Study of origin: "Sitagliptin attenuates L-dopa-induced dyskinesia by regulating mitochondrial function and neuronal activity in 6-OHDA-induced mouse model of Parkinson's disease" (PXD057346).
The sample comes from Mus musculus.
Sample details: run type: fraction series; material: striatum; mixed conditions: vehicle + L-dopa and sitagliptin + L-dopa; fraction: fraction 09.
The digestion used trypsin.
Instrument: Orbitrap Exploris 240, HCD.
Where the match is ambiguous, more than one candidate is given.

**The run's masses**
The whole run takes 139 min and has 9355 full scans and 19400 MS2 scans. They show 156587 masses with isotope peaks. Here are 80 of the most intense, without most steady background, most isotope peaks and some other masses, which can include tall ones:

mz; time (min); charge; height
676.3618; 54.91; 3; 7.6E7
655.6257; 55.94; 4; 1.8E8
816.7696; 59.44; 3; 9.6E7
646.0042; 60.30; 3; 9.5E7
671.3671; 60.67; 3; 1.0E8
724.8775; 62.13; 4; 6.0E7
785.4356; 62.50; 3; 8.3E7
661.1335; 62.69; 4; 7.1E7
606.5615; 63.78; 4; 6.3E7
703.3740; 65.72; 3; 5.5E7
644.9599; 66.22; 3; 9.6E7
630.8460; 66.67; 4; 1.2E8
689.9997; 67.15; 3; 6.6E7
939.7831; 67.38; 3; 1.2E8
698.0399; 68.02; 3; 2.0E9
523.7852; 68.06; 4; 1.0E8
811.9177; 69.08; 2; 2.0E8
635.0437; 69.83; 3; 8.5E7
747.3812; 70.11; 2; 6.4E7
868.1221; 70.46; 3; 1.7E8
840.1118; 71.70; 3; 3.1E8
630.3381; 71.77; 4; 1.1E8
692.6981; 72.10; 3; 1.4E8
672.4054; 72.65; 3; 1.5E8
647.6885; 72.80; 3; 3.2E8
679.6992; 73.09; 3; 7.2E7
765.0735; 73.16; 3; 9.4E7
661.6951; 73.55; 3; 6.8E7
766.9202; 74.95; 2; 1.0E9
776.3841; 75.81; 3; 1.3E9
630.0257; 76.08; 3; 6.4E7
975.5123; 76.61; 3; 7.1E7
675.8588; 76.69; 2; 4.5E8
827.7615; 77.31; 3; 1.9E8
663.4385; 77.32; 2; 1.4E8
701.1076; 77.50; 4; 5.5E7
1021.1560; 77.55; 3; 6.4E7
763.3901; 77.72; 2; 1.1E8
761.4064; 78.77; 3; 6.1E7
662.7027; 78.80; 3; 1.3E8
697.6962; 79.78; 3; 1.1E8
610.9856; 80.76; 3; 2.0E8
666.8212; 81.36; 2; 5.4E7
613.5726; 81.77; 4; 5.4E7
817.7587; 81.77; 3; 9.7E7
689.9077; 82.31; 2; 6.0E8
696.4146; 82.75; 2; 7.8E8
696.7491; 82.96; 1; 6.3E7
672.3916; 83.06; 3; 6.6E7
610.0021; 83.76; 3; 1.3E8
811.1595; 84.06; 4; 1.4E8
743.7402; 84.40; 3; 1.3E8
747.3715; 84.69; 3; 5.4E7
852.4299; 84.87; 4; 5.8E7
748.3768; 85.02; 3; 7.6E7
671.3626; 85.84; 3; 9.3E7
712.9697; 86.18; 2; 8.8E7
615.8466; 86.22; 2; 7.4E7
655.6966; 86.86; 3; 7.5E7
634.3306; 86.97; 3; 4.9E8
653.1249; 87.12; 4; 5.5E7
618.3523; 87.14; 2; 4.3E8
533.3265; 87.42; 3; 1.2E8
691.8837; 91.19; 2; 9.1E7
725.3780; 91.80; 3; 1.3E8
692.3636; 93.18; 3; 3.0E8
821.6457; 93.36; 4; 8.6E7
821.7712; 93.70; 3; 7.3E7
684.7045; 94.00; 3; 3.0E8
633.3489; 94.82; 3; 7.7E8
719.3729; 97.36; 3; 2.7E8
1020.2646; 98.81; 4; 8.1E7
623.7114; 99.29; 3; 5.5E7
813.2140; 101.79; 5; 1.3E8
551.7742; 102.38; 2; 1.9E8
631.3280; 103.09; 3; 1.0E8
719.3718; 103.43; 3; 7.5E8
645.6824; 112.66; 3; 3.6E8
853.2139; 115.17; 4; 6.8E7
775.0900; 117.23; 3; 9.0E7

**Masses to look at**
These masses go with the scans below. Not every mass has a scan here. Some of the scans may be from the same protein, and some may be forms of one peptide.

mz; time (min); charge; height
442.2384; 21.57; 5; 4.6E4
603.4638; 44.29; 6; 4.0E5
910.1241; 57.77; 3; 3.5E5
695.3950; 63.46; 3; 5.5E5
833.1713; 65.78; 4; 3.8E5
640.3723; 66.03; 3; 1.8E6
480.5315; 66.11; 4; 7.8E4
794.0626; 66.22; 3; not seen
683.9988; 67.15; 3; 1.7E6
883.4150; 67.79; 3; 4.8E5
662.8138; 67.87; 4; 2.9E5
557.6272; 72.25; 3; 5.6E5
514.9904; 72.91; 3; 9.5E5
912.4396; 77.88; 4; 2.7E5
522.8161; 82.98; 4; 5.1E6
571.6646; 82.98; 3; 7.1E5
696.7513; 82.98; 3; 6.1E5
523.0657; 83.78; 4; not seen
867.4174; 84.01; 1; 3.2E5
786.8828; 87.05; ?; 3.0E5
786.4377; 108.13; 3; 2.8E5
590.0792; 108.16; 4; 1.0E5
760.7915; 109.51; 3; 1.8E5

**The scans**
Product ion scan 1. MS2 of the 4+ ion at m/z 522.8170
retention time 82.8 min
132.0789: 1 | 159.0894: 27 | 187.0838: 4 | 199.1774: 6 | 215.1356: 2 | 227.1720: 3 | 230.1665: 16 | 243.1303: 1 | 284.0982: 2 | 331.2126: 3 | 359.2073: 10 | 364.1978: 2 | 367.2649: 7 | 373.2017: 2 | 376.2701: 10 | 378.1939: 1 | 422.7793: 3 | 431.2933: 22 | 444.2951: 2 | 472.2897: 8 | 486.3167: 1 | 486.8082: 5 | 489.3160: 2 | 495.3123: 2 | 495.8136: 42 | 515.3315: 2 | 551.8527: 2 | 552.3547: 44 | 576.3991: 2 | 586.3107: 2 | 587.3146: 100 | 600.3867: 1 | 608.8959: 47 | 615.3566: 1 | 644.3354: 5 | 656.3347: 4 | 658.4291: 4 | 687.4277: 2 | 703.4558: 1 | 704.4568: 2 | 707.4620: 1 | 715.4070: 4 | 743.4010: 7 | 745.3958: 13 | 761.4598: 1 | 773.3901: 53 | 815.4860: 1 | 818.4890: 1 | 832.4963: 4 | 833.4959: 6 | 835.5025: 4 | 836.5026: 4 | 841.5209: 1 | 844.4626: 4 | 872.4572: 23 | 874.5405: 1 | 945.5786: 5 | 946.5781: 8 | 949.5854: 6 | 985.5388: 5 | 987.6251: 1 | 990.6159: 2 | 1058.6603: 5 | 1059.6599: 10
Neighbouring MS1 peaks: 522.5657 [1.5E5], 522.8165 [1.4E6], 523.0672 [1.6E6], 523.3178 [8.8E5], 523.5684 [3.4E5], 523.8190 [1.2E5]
What each peak is:
immonium W: 159.0894
internal LL-CO: 199.1774
internal LE-CO: 215.1356
internal LL: 227.1720
intact tag: 230.1665
internal LE: 243.1303
a1: 331.2126
b1: 359.2073
y2++: 367.2649
y1: 376.2701
y3-NH3++: 422.7793
y3++: 431.2933
a2: 444.2951
b2: 472.2897
internal QK[TMT6plex]: 486.3167
y4-H2O++: 486.8082
y4++: 495.8136
y5++: 552.3547
b3: 587.3146
y6-NH3++: 600.3867
y6++: 608.8959
internal EQK[TMT6plex]: 615.3566
y7++: 658.4291
a4: 745.3958
b4: 773.3901
a5: 844.4626
b5: 872.4572
b6: 985.5388
y4: 990.6159
Rank 1: [TMT6plex]-EIDWVLLEQK[TMT6plex]K[TMT6plex] (99%)
Source protein: Protein kinase C epsilon type (Prkce, P16054)

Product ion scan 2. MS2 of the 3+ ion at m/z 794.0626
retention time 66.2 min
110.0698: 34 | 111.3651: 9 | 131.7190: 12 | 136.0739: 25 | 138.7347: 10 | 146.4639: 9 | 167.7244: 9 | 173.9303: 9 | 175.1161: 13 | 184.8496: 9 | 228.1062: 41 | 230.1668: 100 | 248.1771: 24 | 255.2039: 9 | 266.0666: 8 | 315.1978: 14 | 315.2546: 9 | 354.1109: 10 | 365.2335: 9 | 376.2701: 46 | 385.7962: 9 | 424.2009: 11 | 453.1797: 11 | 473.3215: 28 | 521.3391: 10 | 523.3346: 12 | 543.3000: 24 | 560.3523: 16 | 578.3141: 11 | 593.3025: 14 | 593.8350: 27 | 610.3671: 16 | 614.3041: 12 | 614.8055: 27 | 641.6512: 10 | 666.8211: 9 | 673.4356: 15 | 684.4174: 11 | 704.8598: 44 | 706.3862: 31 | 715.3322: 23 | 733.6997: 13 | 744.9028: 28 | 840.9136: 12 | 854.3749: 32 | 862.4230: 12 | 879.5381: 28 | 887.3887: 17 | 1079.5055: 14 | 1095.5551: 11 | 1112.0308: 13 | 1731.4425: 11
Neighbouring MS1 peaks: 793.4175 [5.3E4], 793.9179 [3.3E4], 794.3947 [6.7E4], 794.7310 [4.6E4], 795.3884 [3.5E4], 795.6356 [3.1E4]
What each peak is:
immonium Y: 136.0739
intact tag: 230.1668
y1: 376.2701
y2: 473.3215
y3: 560.3523
b3: 593.3025
b8++: 614.3041
y4: 673.4356
b4: 706.3862
b10++: 715.3322
b12++: 854.3749
b7-NH3: 1095.5551
Rank 1: [TMT6plex]-ESFLYRSDSDYDLSPK[TMT6plex] (99%)
Source protein: Phosphodiesterase (Pde4b, B1AWC9)

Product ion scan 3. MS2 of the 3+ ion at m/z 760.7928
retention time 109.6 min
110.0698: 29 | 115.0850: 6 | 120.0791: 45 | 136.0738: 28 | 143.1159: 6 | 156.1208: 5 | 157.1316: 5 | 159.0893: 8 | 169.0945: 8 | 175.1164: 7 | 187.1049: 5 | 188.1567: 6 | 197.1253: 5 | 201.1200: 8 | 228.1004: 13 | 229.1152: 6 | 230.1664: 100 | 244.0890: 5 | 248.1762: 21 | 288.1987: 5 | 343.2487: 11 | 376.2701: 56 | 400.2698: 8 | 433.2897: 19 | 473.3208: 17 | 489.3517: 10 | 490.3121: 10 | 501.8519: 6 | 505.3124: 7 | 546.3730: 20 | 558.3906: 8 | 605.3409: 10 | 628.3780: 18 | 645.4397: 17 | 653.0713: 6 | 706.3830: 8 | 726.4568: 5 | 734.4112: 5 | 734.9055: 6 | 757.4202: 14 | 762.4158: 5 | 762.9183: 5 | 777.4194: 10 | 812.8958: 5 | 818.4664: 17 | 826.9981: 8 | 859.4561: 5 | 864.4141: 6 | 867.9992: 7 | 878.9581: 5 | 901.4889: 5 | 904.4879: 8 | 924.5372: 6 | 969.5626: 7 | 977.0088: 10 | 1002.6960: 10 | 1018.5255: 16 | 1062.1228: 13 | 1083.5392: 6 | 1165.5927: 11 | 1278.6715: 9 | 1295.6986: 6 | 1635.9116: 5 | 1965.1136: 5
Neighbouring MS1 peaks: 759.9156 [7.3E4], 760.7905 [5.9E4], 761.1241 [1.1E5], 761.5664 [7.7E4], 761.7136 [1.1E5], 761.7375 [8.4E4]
What each peak is:
immonium F: 120.0791
internal LD-CO: 201.1200
internal LD: 229.1152
intact tag: 230.1664
b1: 343.2487
y1: 376.2701
b2: 400.2698
y2: 433.2897
y5++: 501.8519
y3: 546.3730
y6++: 558.3906
b4: 628.3780
y4: 645.4397
b5: 757.4202
b10++: 818.4664
y10++: 826.9981
b11++: 867.9992
b6: 904.4879
b12++: 924.5372
y13++: 969.5626
y5: 1002.6960
b7: 1018.5255
b8: 1165.5927
b9: 1278.6715
Rank 1: [TMT6plex]-LGLDEFNFIK[TMT6plex]VLGK[TMT6plex] (99%)
Source protein: Protein kinase C epsilon type (Prkce, P16054)

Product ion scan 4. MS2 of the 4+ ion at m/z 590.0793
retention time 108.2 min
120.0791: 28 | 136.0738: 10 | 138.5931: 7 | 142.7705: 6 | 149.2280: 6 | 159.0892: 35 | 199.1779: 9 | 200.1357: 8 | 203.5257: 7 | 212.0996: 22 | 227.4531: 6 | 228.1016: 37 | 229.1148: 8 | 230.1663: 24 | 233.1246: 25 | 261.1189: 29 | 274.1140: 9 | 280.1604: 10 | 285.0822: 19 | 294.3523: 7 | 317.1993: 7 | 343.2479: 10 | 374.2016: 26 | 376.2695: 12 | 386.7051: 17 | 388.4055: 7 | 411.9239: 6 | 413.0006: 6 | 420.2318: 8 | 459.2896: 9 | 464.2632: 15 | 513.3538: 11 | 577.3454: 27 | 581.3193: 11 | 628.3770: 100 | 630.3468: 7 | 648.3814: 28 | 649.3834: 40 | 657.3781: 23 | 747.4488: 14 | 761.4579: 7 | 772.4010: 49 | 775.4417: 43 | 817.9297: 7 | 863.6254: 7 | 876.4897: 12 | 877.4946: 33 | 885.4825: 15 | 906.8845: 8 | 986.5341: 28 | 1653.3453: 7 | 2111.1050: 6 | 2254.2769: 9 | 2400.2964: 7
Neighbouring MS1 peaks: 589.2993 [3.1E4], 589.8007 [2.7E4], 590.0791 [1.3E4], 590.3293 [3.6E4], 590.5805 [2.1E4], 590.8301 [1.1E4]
What each peak is:
immonium F: 120.0791
immonium Y: 136.0738
intact tag: 230.1663
b1: 343.2479
internal LPY: 374.2016
y1: 376.2695
y5++: 386.7051
y9+++: 420.2318
b3: 513.3538
y8++: 581.3193
b4: 628.3770
y4: 657.3781
a5: 747.4488
y5: 772.4010
b5: 775.4417
y6: 885.4825
b7: 986.5341
Rank 1: [TMT6plex]-LGLDFPNLPYLIDGSHK[TMT6plex] (99%)
Source protein: Glutathione S-transferase Mu 1 (Gstm1, P10649) (or a close relative)

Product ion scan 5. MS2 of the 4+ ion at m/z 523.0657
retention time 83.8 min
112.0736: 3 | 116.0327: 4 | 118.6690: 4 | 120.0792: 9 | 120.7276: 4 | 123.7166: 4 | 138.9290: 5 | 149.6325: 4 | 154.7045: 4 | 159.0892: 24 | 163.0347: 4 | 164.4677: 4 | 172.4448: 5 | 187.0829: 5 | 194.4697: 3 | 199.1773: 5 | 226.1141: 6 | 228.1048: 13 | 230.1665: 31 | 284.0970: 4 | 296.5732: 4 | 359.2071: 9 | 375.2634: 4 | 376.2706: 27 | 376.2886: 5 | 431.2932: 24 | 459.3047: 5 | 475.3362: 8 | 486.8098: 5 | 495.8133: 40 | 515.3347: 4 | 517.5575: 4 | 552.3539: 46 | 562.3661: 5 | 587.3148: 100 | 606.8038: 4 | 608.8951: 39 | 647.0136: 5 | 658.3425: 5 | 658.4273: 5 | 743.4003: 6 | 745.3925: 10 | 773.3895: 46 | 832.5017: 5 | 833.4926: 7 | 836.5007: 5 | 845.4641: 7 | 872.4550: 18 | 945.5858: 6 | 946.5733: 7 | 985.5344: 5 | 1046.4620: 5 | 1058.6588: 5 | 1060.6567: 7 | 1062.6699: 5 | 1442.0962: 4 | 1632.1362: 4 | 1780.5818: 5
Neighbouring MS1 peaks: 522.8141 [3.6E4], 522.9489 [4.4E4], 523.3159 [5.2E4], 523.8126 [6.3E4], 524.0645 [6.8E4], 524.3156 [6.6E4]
What each peak is:
immonium W: 159.0892
intact tag: 230.1665
b1: 359.2071
y1: 376.2706
y3++: 431.2932
y4-H2O++: 486.8098
y4++: 495.8133
y5++: 552.3539
b3: 587.3148
y6++: 608.8951
y7++: 658.4273
a4: 745.3925
b4: 773.3895
b5: 872.4550
b6: 985.5344
Rank 1: [TMT6plex]-EIDWVLLEQK[TMT6plex]K[TMT6plex] as its M+1 isotope (99%)
Source protein: Protein kinase C epsilon type (Prkce, P16054)

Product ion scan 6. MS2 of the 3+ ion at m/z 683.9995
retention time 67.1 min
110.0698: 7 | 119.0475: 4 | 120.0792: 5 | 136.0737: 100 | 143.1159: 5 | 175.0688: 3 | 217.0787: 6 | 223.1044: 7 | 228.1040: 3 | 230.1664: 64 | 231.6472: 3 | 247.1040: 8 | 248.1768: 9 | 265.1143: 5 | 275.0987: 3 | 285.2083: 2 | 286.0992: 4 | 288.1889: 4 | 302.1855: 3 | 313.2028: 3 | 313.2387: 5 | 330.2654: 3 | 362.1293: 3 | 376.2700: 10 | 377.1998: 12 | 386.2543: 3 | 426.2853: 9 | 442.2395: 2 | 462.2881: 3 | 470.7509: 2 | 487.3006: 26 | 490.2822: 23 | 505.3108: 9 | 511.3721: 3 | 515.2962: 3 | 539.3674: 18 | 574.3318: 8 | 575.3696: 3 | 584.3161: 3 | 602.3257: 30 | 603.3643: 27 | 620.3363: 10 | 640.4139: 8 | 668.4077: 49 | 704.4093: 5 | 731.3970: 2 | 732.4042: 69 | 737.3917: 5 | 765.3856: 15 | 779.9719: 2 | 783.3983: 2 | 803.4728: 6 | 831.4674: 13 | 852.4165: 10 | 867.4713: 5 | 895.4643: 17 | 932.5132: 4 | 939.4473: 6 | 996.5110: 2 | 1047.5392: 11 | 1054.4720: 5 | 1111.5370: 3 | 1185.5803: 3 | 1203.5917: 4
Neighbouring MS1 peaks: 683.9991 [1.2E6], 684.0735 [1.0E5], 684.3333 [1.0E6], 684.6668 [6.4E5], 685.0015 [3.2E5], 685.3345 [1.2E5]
What each peak is:
immonium Y: 136.0737
internal SS: 175.0688
internal TD: 217.0787
intact tag: 230.1664
internal YT-H2O: 247.1040
internal YT: 265.1143
y1: 376.2700
b1: 377.1998
b2-CH4SO: 426.2853
a2: 462.2881
y2-H2O: 487.3006
b2: 490.2822
y2: 505.3108
b3-CH4SO: 539.3674
a3: 575.3696
y3-H2O: 584.3161
y3: 602.3257
b3: 603.3643
b4-CH4SO: 668.4077
a4: 704.4093
b4: 732.4042
y4: 765.3856
b5-CH4SO: 831.4674
y5: 852.4165
a5: 867.4713
b5: 895.4643
b6-CH4SO: 932.5132
y6: 939.4473
b6: 996.5110
b7-CH4SO: 1047.5392
y7: 1054.4720
b7: 1111.5370
Rank 1: [TMT6plex]-M[Oxidation]LLEYTDSSYD[Dehydrated]EK[TMT6plex] (70%) or [TMT6plex]-M[Oxidation]LLEYTDSS[Dehydrated]YDEK[TMT6plex] (10%) or [TMT6plex]-M[Oxidation]LLEYTDSSYDE[Dehydrated]K[TMT6plex] (10%)
Source protein: Glutathione S-transferase Mu 1 (Gstm1, P10649)

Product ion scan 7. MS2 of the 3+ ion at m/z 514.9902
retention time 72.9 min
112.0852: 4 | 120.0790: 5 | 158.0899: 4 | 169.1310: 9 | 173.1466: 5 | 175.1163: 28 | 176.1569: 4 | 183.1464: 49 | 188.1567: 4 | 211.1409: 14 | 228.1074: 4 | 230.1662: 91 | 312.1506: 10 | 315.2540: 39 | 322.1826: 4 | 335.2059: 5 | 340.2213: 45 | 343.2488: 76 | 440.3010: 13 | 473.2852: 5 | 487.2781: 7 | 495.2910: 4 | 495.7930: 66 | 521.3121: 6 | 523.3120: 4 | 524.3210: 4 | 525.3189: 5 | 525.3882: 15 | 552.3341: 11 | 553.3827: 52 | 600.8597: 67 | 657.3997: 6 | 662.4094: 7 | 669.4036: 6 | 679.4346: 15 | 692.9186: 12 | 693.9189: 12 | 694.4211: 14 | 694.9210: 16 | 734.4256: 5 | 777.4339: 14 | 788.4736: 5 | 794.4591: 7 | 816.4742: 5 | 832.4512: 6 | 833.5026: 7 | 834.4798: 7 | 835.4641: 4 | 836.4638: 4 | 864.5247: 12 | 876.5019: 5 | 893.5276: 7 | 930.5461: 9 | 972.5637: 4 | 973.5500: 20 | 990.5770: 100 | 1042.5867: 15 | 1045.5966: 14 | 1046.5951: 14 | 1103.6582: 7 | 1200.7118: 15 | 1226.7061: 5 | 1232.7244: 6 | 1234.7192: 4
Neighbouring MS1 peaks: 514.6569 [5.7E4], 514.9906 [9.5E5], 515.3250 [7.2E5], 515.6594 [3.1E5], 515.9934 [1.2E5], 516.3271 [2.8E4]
What each peak is:
immonium R-NH3: 112.0852
immonium F: 120.0790
y1-NH3: 158.0899
y1: 175.1163
internal PI-CO: 183.1464
internal PI: 211.1409
intact tag: 230.1662
internal PVD: 312.1506
a1: 315.2540
y2: 322.1826
y3++: 340.2213
b1: 343.2488
b2: 440.3010
internal DK[TMT6plex]: 473.2852
y6-NH3++: 487.2781
y6++: 495.7930
a3: 525.3882
y7++: 552.3341
b3: 553.3827
y8++: 600.8597
y3-NH3: 662.4094
internal PVDK[TMT6plex]: 669.4036
y3: 679.4346
y4-NH3: 777.4339
y4: 794.4591
internal PVDK[TMT6plex]F: 816.4742
b6: 864.5247
y5-NH3: 876.5019
y5: 893.5276
y6-H2O: 972.5637
y6-NH3: 973.5500
y6: 990.5770
y7: 1103.6582
y8: 1200.7118
Rank 1: [TMT6plex]-LPIPVDK[TMT6plex]FR (99%)
Source protein: Dedicator of cytokinesis protein 4 (Dock4, P59764)

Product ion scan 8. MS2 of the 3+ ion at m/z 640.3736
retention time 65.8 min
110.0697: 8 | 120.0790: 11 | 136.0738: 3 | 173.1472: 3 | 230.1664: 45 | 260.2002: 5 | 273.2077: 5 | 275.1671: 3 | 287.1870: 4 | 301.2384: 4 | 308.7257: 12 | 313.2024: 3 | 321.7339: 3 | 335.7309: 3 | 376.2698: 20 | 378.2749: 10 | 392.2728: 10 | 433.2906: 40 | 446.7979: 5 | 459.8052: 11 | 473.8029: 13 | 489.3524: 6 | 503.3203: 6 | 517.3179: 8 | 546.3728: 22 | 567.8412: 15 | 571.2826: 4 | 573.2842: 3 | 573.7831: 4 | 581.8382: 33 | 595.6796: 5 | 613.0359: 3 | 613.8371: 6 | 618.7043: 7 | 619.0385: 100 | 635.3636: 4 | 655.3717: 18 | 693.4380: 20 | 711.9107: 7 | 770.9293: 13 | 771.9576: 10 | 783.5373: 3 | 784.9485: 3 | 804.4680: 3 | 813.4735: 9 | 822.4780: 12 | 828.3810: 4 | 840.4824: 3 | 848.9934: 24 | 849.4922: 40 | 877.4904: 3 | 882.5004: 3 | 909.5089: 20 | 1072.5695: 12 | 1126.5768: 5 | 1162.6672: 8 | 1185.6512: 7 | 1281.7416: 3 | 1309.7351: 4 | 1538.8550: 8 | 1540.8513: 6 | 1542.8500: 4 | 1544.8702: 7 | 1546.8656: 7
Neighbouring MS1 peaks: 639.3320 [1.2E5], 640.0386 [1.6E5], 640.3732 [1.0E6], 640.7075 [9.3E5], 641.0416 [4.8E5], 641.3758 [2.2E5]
What each peak is:
immonium F: 120.0790
immonium Y: 136.0738
intact tag: 230.1664
y1: 376.2698
y2: 433.2906
y3: 546.3728
b6++: 613.8371
prec-CH4SO+++: 619.0385
y4: 693.4380
y9++: 771.9576
b3-CH4SO: 783.5373
y5-H2O: 804.4680
y5: 822.4780
y6: 909.5089
y7: 1072.5695
b6-CH4SO: 1162.6672
y8: 1185.6512
b7-CH4SO: 1309.7351
Rank 1: [TMT6plex]-M[Oxidation]K[TMT6plex]LYSEFLGK[TMT6plex] (99%)
Source protein: Glutathione S-transferase Mu 1 (Gstm1, P10649) (or a close relative)

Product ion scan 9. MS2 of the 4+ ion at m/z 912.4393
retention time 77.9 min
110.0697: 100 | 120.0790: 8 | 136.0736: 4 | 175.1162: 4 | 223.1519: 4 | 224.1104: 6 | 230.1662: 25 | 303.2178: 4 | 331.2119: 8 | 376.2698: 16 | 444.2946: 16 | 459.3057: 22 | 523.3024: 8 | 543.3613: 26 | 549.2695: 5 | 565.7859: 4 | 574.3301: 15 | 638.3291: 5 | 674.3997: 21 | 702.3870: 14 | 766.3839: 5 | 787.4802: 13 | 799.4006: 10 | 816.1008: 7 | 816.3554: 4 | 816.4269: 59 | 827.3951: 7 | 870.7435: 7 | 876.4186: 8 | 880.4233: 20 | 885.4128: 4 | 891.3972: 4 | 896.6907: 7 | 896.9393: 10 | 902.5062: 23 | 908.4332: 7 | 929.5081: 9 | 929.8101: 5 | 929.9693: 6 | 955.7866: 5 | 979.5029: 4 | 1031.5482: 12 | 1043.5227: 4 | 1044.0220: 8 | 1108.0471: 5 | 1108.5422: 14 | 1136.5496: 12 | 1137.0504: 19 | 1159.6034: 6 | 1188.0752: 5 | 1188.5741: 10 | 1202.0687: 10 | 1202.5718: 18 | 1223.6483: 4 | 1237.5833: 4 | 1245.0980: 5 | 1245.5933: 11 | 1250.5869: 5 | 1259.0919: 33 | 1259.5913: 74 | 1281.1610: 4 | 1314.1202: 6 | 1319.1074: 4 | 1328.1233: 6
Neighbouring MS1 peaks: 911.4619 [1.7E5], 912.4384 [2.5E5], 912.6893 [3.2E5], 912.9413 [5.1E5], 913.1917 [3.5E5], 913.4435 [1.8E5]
What each peak is:
immonium H: 110.0697
intact tag: 230.1662
a1: 303.2178
b1: 331.2119
y1: 376.2698
b2: 444.2946
y2-CH4SO: 459.3057
y2: 523.3024
b3: 543.3613
y7++: 565.7859
y3-CH4SO: 574.3301
y3: 638.3291
b4: 674.3997
y4-CH4SO: 702.3870
y4: 766.3839
b5: 787.4802
y5-CH4SO: 816.4269
y5: 880.4233
b21+++: 885.4128
b6: 902.5062
y6-CH4SO: 929.5081
b7: 1031.5482
b16++: 1043.5227
b16++ isotope: 1044.0220
b17++: 1108.0471
b17++ isotope: 1108.5422
b18++: 1136.5496
b18++ isotope: 1137.0504
b8: 1159.6034
b19++: 1202.0687
b19++ isotope: 1202.5718
b20-NH3++: 1250.5869
b20++: 1259.0919
b20++ isotope: 1259.5913
b21-NH3++: 1319.1074
Rank 1: [TMT6plex]-TLVMLDEQGEQLDRVEEGMNHINQDM[Oxidation]K[TMT6plex] (99%)
Source protein: a variant or close relative of Synaptosomal-associated protein 25 (Snap25, P60879)

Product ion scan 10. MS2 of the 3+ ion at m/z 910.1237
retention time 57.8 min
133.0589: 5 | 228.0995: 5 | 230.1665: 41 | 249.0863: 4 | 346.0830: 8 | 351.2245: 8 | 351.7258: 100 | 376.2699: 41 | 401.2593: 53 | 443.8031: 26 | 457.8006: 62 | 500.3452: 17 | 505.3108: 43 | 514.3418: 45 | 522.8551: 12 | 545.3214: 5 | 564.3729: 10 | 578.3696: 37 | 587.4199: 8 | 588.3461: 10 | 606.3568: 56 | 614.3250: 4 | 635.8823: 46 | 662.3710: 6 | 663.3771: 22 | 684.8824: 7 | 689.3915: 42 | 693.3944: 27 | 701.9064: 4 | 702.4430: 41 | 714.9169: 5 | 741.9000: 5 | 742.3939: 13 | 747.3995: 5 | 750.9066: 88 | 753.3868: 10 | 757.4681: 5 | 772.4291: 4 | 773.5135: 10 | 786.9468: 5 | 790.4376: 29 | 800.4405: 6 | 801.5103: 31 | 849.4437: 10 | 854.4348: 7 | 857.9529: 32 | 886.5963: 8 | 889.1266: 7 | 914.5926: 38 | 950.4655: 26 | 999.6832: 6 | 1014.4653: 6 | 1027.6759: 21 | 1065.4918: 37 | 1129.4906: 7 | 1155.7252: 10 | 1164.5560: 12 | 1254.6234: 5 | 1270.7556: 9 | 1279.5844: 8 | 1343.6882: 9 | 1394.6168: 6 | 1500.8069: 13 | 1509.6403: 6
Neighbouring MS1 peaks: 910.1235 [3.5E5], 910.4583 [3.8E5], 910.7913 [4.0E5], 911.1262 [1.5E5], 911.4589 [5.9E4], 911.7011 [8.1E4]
What each peak is:
intact tag: 230.1665
internal TM[Oxidation]: 249.0863
internal DDD: 346.0830
b2++: 351.7258
y1: 376.2699
b3++: 401.2593
b4++: 457.8006
y2: 505.3108
b5++: 514.3418
b6++: 578.3696
b1: 587.4199
y3-H2O: 588.3461
y3: 606.3568
b7++: 635.8823
b8-NH3++: 684.8824
y4-CH4SO: 689.3915
b8++: 693.3944
b2: 702.4430
b9-H2O++: 741.9000
b9-NH3++: 742.3939
b9++: 750.9066
y4: 753.3868
a3: 773.5135
y5-CH4SO: 790.4376
b10++: 800.4405
b3: 801.5103
b11-NH3++: 849.4437
y5: 854.4348
b11++: 857.9529
a4: 886.5963
b4: 914.5926
y6-CH4SO: 950.4655
a5: 999.6832
y6: 1014.4653
b5: 1027.6759
y7-CH4SO: 1065.4918
y7: 1129.4906
b6: 1155.7252
y8-CH4SO: 1164.5560
b7: 1270.7556
y9-CH4SO: 1279.5844
y10-CH4SO: 1394.6168
b9: 1500.8069
y11-CH4SO: 1509.6403
Rank 1: [TMT6plex]-K[TMT6plex]DVILQDDDVDC[Carbamidomethyl]TM[Oxidation]TEK[TMT6plex] (99%)
Source protein: Protein kinase C epsilon type (Prkce, P16054)

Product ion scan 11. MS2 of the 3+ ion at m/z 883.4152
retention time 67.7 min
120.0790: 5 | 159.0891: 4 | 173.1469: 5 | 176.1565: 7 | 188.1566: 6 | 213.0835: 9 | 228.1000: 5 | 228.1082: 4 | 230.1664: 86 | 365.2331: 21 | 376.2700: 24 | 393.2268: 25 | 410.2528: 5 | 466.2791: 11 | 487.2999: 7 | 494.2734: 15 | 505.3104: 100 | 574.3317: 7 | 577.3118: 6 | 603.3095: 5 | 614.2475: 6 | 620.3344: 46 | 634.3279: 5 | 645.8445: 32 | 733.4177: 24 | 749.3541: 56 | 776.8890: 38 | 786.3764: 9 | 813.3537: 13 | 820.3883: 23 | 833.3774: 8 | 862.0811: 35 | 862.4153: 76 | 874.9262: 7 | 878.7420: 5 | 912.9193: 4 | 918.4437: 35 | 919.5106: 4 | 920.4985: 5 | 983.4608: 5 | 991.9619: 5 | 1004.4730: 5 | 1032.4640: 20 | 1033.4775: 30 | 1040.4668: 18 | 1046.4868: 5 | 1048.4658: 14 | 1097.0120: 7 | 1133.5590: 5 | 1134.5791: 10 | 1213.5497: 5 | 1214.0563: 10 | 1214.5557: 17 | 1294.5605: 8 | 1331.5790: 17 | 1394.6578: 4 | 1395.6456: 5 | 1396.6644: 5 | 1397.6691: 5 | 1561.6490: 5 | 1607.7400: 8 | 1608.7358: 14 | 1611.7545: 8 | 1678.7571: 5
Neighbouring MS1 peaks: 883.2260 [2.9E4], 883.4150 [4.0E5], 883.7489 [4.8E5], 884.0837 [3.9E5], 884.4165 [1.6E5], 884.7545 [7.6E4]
What each peak is:
immonium F: 120.0790
immonium W: 159.0891
internal PD: 213.0835
intact tag: 230.1664
a1: 365.2331
y1: 376.2700
b1: 393.2268
a2: 466.2791
y2-H2O: 487.2999
b2: 494.2734
y2: 505.3104
b3-CH4SO: 577.3118
y3-NH3: 603.3095
y3: 620.3344
b4-CH4SO: 634.3279
y8++: 645.8445
y4: 733.4177
b5-CH4SO: 749.3541
y10++: 776.8890
b5: 813.3537
b6-CH4SO: 820.3883
prec-CH4SO+++: 862.0811
prec-CH4SO+++ isotope: 862.4153
y13++: 918.4437
y15++: 1004.4730
b8-CH4SO: 1032.4640
y7: 1134.5791
b10-CH4SO: 1294.5605
Rank 1: [TMT6plex]-YTM[Oxidation]GDAPDFDRSQWLN[Deamidated]EK[TMT6plex] (99%)
Source protein: Glutathione S-transferase Mu 1 (Gstm1, P10649)

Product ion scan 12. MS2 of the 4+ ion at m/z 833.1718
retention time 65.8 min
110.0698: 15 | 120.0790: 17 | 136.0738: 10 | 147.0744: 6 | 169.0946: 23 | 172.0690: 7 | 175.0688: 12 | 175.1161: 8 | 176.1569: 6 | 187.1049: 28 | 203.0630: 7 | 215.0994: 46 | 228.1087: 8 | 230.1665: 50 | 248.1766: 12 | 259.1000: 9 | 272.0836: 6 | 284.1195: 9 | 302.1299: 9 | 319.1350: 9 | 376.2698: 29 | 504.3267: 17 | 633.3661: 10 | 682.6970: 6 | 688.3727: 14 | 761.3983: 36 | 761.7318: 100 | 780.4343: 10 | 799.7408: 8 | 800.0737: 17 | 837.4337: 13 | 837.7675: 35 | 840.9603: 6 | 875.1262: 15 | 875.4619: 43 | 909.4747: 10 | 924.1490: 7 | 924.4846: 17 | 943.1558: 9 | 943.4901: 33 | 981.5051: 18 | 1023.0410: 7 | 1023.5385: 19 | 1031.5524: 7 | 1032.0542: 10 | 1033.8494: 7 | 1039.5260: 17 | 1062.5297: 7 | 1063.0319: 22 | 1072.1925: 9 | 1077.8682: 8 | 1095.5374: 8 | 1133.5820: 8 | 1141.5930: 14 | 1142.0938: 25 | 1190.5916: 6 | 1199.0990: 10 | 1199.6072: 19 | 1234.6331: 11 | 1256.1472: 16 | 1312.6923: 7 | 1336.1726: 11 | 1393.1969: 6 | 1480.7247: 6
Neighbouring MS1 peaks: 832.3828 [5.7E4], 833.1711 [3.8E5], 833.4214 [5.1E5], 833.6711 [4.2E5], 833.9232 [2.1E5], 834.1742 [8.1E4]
What each peak is:
immonium F: 120.0790
immonium Y: 136.0738
a2: 187.1049
b2: 215.0994
intact tag: 230.1665
internal SNG: 259.1000
b3-H2O: 284.1195
b3: 302.1299
internal NGF: 319.1350
y1: 376.2698
y2: 504.3267
y3: 633.3661
y15+++: 761.3983
y4: 780.4343
y16+++: 799.7408
y16+++ isotope: 800.0737
y17+++: 837.4337
y17+++ isotope: 837.7675
y18+++: 875.1262
y18+++ isotope: 875.4619
y5: 909.4747
y19+++: 924.1490
y19+++ isotope: 924.4846
y20+++: 943.1558
y13-NH3++: 1023.0410
y13++: 1031.5524
y13++ isotope: 1032.0542
y7: 1095.5374
y15++: 1141.5930
y15++ isotope: 1142.0938
y16-NH3++: 1190.5916
y16++: 1199.0990
y16++ isotope: 1199.6072
Rank 1: VDSSNGFLIDGYPREVK[TMT6plex]QGEEFEQK[TMT6plex] (99%)
Source protein: Adenylate kinase isoenzyme 1 (Ak1, Q9R0Y5)

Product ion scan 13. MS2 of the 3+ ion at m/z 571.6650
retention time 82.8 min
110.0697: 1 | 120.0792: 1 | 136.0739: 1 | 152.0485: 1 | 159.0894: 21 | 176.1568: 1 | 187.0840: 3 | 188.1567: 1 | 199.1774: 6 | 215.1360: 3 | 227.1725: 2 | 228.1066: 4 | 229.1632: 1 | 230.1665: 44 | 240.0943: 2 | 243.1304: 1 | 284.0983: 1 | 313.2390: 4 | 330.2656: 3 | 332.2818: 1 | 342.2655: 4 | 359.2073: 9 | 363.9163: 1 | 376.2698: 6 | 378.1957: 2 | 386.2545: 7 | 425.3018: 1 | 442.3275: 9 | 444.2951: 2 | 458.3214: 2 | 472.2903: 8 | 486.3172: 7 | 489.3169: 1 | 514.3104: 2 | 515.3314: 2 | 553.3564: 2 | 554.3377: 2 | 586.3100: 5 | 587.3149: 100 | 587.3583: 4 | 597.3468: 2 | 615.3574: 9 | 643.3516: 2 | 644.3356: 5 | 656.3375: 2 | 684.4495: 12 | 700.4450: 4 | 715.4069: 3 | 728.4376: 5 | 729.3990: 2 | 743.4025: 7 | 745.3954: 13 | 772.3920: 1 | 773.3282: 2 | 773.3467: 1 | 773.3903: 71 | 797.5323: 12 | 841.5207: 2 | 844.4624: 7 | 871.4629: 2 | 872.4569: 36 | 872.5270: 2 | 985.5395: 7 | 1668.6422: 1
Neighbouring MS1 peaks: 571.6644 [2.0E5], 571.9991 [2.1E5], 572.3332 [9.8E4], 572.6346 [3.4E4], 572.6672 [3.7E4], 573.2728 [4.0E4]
Against scan 1, this peptide measures about 375.27 Da lighter. The peaks in common include scan 1's b1, b2, b3, b4, b5, b6 and y1. Moved by the same mass: scan 1's y4 to 615.3574 (y3 here).
What each peak is:
immonium W: 159.0894
internal LL-CO: 199.1774
internal LL: 227.1725
intact tag: 230.1665
internal E[Dehydrated]Q: 240.0943
b1: 359.2073
y1: 376.2698
a2: 444.2951
b2: 472.2903
y2-H2O: 486.3172
b3: 587.3149
y3-H2O: 597.3468
y3: 615.3574
y4: 728.4376
a4: 745.3954
b4: 773.3903
y5: 841.5207
a5: 844.4624
b5: 872.4569
b6: 985.5395
Rank 1: [TMT6plex]-EIDWVLLE[Dehydrated]QK[TMT6plex] (85%)
Source protein: Protein kinase C epsilon type (Prkce, P16054)

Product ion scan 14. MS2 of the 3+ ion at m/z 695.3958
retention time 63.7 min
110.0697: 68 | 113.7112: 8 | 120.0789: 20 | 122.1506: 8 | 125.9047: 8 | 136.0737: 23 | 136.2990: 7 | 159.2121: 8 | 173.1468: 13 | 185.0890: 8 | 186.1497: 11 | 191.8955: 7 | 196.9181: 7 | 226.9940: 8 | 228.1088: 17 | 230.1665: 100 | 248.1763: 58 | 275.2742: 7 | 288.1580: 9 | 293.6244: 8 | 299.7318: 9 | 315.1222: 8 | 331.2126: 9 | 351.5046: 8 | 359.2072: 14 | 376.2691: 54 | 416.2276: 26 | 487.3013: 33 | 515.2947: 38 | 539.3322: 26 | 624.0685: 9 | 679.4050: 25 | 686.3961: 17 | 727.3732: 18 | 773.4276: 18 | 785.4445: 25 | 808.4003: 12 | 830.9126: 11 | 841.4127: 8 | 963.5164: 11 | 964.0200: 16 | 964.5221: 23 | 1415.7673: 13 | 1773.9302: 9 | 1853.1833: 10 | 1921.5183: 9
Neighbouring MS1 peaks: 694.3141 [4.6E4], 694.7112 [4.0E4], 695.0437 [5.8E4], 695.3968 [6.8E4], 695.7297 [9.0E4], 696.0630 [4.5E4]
What each peak is:
immonium F: 120.0789
immonium Y: 136.0737
intact tag: 230.1665
a1: 331.2126
b1: 359.2072
y1: 376.2691
b2: 416.2276
a3: 487.3013
b3: 515.2947
y2: 539.3322
y7++: 679.4050
y3: 686.3961
b5: 727.3732
y4: 773.4276
y9++: 785.4445
b6: 841.4127
Rank 1: [TMT6plex]-EGVPDNIK[TMT6plex]SFYK[TMT6plex] (99%)
Source protein: Dedicator of cytokinesis protein 4 (Dock4, P59764)

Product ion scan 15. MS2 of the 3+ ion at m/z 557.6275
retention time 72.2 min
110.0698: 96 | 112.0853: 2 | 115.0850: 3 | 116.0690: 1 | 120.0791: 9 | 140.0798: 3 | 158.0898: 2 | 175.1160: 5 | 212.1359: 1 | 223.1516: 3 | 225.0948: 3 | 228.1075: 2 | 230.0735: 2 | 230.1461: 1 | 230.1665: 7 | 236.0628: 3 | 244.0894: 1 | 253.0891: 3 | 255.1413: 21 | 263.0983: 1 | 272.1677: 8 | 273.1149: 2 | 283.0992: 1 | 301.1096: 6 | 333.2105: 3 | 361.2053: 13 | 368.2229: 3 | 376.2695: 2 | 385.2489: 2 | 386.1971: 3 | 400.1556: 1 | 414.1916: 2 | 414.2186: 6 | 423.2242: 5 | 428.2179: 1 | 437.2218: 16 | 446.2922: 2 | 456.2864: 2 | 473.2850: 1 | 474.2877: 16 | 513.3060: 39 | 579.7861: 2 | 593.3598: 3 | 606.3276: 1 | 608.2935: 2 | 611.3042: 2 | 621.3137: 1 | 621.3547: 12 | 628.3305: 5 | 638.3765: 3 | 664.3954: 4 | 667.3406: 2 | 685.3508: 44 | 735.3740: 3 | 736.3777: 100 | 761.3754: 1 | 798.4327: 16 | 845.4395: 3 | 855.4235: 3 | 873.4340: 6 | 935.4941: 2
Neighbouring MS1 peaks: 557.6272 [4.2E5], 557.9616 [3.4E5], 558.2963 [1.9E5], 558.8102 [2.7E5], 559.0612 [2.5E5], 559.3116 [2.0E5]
What each peak is:
immonium H: 110.0698
immonium R-NH3: 112.0853
immonium F: 120.0791
y1-NH3: 158.0898
y1: 175.1160
internal N[Deamidated]H-CO: 225.0948
internal GDG: 230.0735
intact tag: 230.1665
internal DGA: 244.0894
internal N[Deamidated]H: 253.0891
y2-NH3: 255.1413
internal FN[Deamidated]: 263.0983
y2: 272.1677
internal GDGA: 301.1096
a1: 333.2105
b1: 361.2053
y3-NH3: 368.2229
y3: 385.2489
internal FN[Deamidated]H: 400.1556
b5-H2O++: 428.2179
b5++: 437.2218
a2: 446.2922
y4: 456.2864
b2: 474.2877
y5: 513.3060
b8++: 579.7861
a3: 593.3598
b9++: 608.2935
y6-NH3: 611.3042
b3: 621.3547
y6: 628.3305
y7-H2O: 667.3406
y7: 685.3508
b4: 736.3777
y8: 798.4327
a5: 845.4395
b5-H2O: 855.4235
b5: 873.4340
y9: 935.4941
Rank 1: [TMT6plex]-MLFN[Deamidated]HIGDGALPR (99%)
Source protein: Dedicator of cytokinesis protein 4 (Dock4, P59764)

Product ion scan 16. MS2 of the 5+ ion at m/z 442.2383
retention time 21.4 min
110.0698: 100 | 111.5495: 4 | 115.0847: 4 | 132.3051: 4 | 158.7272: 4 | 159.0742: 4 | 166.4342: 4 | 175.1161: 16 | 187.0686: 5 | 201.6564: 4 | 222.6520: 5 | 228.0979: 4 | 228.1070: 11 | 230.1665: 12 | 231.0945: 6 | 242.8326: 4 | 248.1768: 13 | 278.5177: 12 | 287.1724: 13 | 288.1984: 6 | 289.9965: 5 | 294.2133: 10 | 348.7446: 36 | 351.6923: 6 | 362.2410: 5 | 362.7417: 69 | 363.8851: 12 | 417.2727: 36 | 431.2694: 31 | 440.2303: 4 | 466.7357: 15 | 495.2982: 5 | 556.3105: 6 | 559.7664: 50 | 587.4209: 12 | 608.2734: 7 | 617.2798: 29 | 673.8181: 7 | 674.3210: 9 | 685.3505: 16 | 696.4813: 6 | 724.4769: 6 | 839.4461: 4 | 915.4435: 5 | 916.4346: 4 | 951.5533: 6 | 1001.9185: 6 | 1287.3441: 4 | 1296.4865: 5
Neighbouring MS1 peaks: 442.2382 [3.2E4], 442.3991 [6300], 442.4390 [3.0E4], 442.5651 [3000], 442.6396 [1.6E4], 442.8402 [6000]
What each peak is:
immonium H: 110.0698
internal GE-CO: 159.0742
y1: 175.1161
internal GE: 187.0686
y3++: 222.6520
intact tag: 230.1665
internal ET: 231.0945
y4++: 287.1724
y2: 288.1984
b1++: 294.2133
y5++: 351.6923
b2++: 362.7417
b5+++: 363.8851
b3++: 431.2694
y7++: 466.7357
y4-NH3: 556.3105
y9++: 559.7664
b1: 587.4209
y10-H2O++: 608.2734
y10++: 617.2798
y11++: 673.8181
y11++ isotope: 674.3210
y5-NH3: 685.3505
a2: 696.4813
b2: 724.4769
y7-NH3: 915.4435
Rank 1: [TMT6plex]-K[TMT6plex]HHLDGETEEERIR (99%)
Source protein: Glutathione S-transferase Mu 1 (Gstm1, P10649)

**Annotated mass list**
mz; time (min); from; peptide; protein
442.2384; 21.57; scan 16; [TMT6plex]-K[TMT6plex]HHLDGETEEERIR; Gstm1
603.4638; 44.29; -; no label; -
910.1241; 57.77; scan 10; [TMT6plex]-K[TMT6plex]DVILQDDDVDC[Carbamidomethyl]TM[Oxidation]TEK[TMT6plex]; Prkce
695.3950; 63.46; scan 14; [TMT6plex]-EGVPDNIK[TMT6plex]SFYK[TMT6plex]; Dock4
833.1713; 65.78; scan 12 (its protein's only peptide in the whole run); VDSSNGFLIDGYPREVK[TMT6plex]QGEEFEQK[TMT6plex]; Ak1 (rests on one peptide)
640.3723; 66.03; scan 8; [TMT6plex]-M[Oxidation]K[TMT6plex]LYSEFLGK[TMT6plex]; Gstm1 (or a close relative)
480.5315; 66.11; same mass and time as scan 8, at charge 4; [TMT6plex]-M[Oxidation]K[TMT6plex]LYSEFLGK[TMT6plex]; Gstm1 (or a close relative)
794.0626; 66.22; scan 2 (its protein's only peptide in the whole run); [TMT6plex]-ESFLYRSDSDYDLSPK[TMT6plex]; Pde4b (rests on one peptide)
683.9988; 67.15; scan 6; [TMT6plex]-M[Oxidation]LLEYTDSSYD[Dehydrated]EK[TMT6plex] (site uncertain); Gstm1
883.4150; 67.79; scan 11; [TMT6plex]-YTM[Oxidation]GDAPDFDRSQWLN[Deamidated]EK[TMT6plex]; Gstm1
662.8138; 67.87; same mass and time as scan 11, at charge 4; [TMT6plex]-YTM[Oxidation]GDAPDFDRSQWLN[Deamidated]EK[TMT6plex]; Gstm1
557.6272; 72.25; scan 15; [TMT6plex]-MLFN[Deamidated]HIGDGALPR; Dock4
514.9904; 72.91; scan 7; [TMT6plex]-LPIPVDK[TMT6plex]FR; Dock4
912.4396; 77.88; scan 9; [TMT6plex]-TLVMLDEQGEQLDRVEEGMNHINQDM[Oxidation]K[TMT6plex]; a variant or close relative of Snap25
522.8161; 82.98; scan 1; [TMT6plex]-EIDWVLLEQK[TMT6plex]K[TMT6plex]; Prkce
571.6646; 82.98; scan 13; [TMT6plex]-EIDWVLLE[Dehydrated]QK[TMT6plex]; Prkce
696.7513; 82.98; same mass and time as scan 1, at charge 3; [TMT6plex]-EIDWVLLEQK[TMT6plex]K[TMT6plex]; Prkce
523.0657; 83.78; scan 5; [TMT6plex]-EIDWVLLEQK[TMT6plex]K[TMT6plex] as its M+1 isotope; Prkce
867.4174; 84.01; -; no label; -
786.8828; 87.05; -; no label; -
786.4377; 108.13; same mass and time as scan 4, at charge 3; [TMT6plex]-LGLDFPNLPYLIDGSHK[TMT6plex]; Gstm1 (or a close relative)
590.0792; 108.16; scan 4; [TMT6plex]-LGLDFPNLPYLIDGSHK[TMT6plex]; Gstm1 (or a close relative)
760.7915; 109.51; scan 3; [TMT6plex]-LGLDEFNFIK[TMT6plex]VLGK[TMT6plex]; Prkce

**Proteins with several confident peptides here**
- Scans 1, 3, 5, 10 and 13: 4 peptides of Protein kinase C epsilon type (Prkce, P16054). These scans cover residues 403-416, 441-457 and 670-680 of its 737 residues.
- Scans 4, 6, 8, 11 and 16: 5 peptides of Glutathione S-transferase Mu 1 (Gstm1, P10649). These scans cover residues 19-31, 33-50, 53-69, 83-96 and 135-144 of its 218 residues. 2 of the peptides could also come from a close relative.
- Scans 7, 14 and 15: 3 peptides of Dedicator of cytokinesis protein 4 (Dock4, P59764). These scans cover residues 473-481, 1407-1418 and 1746-1758 of its 1978 residues.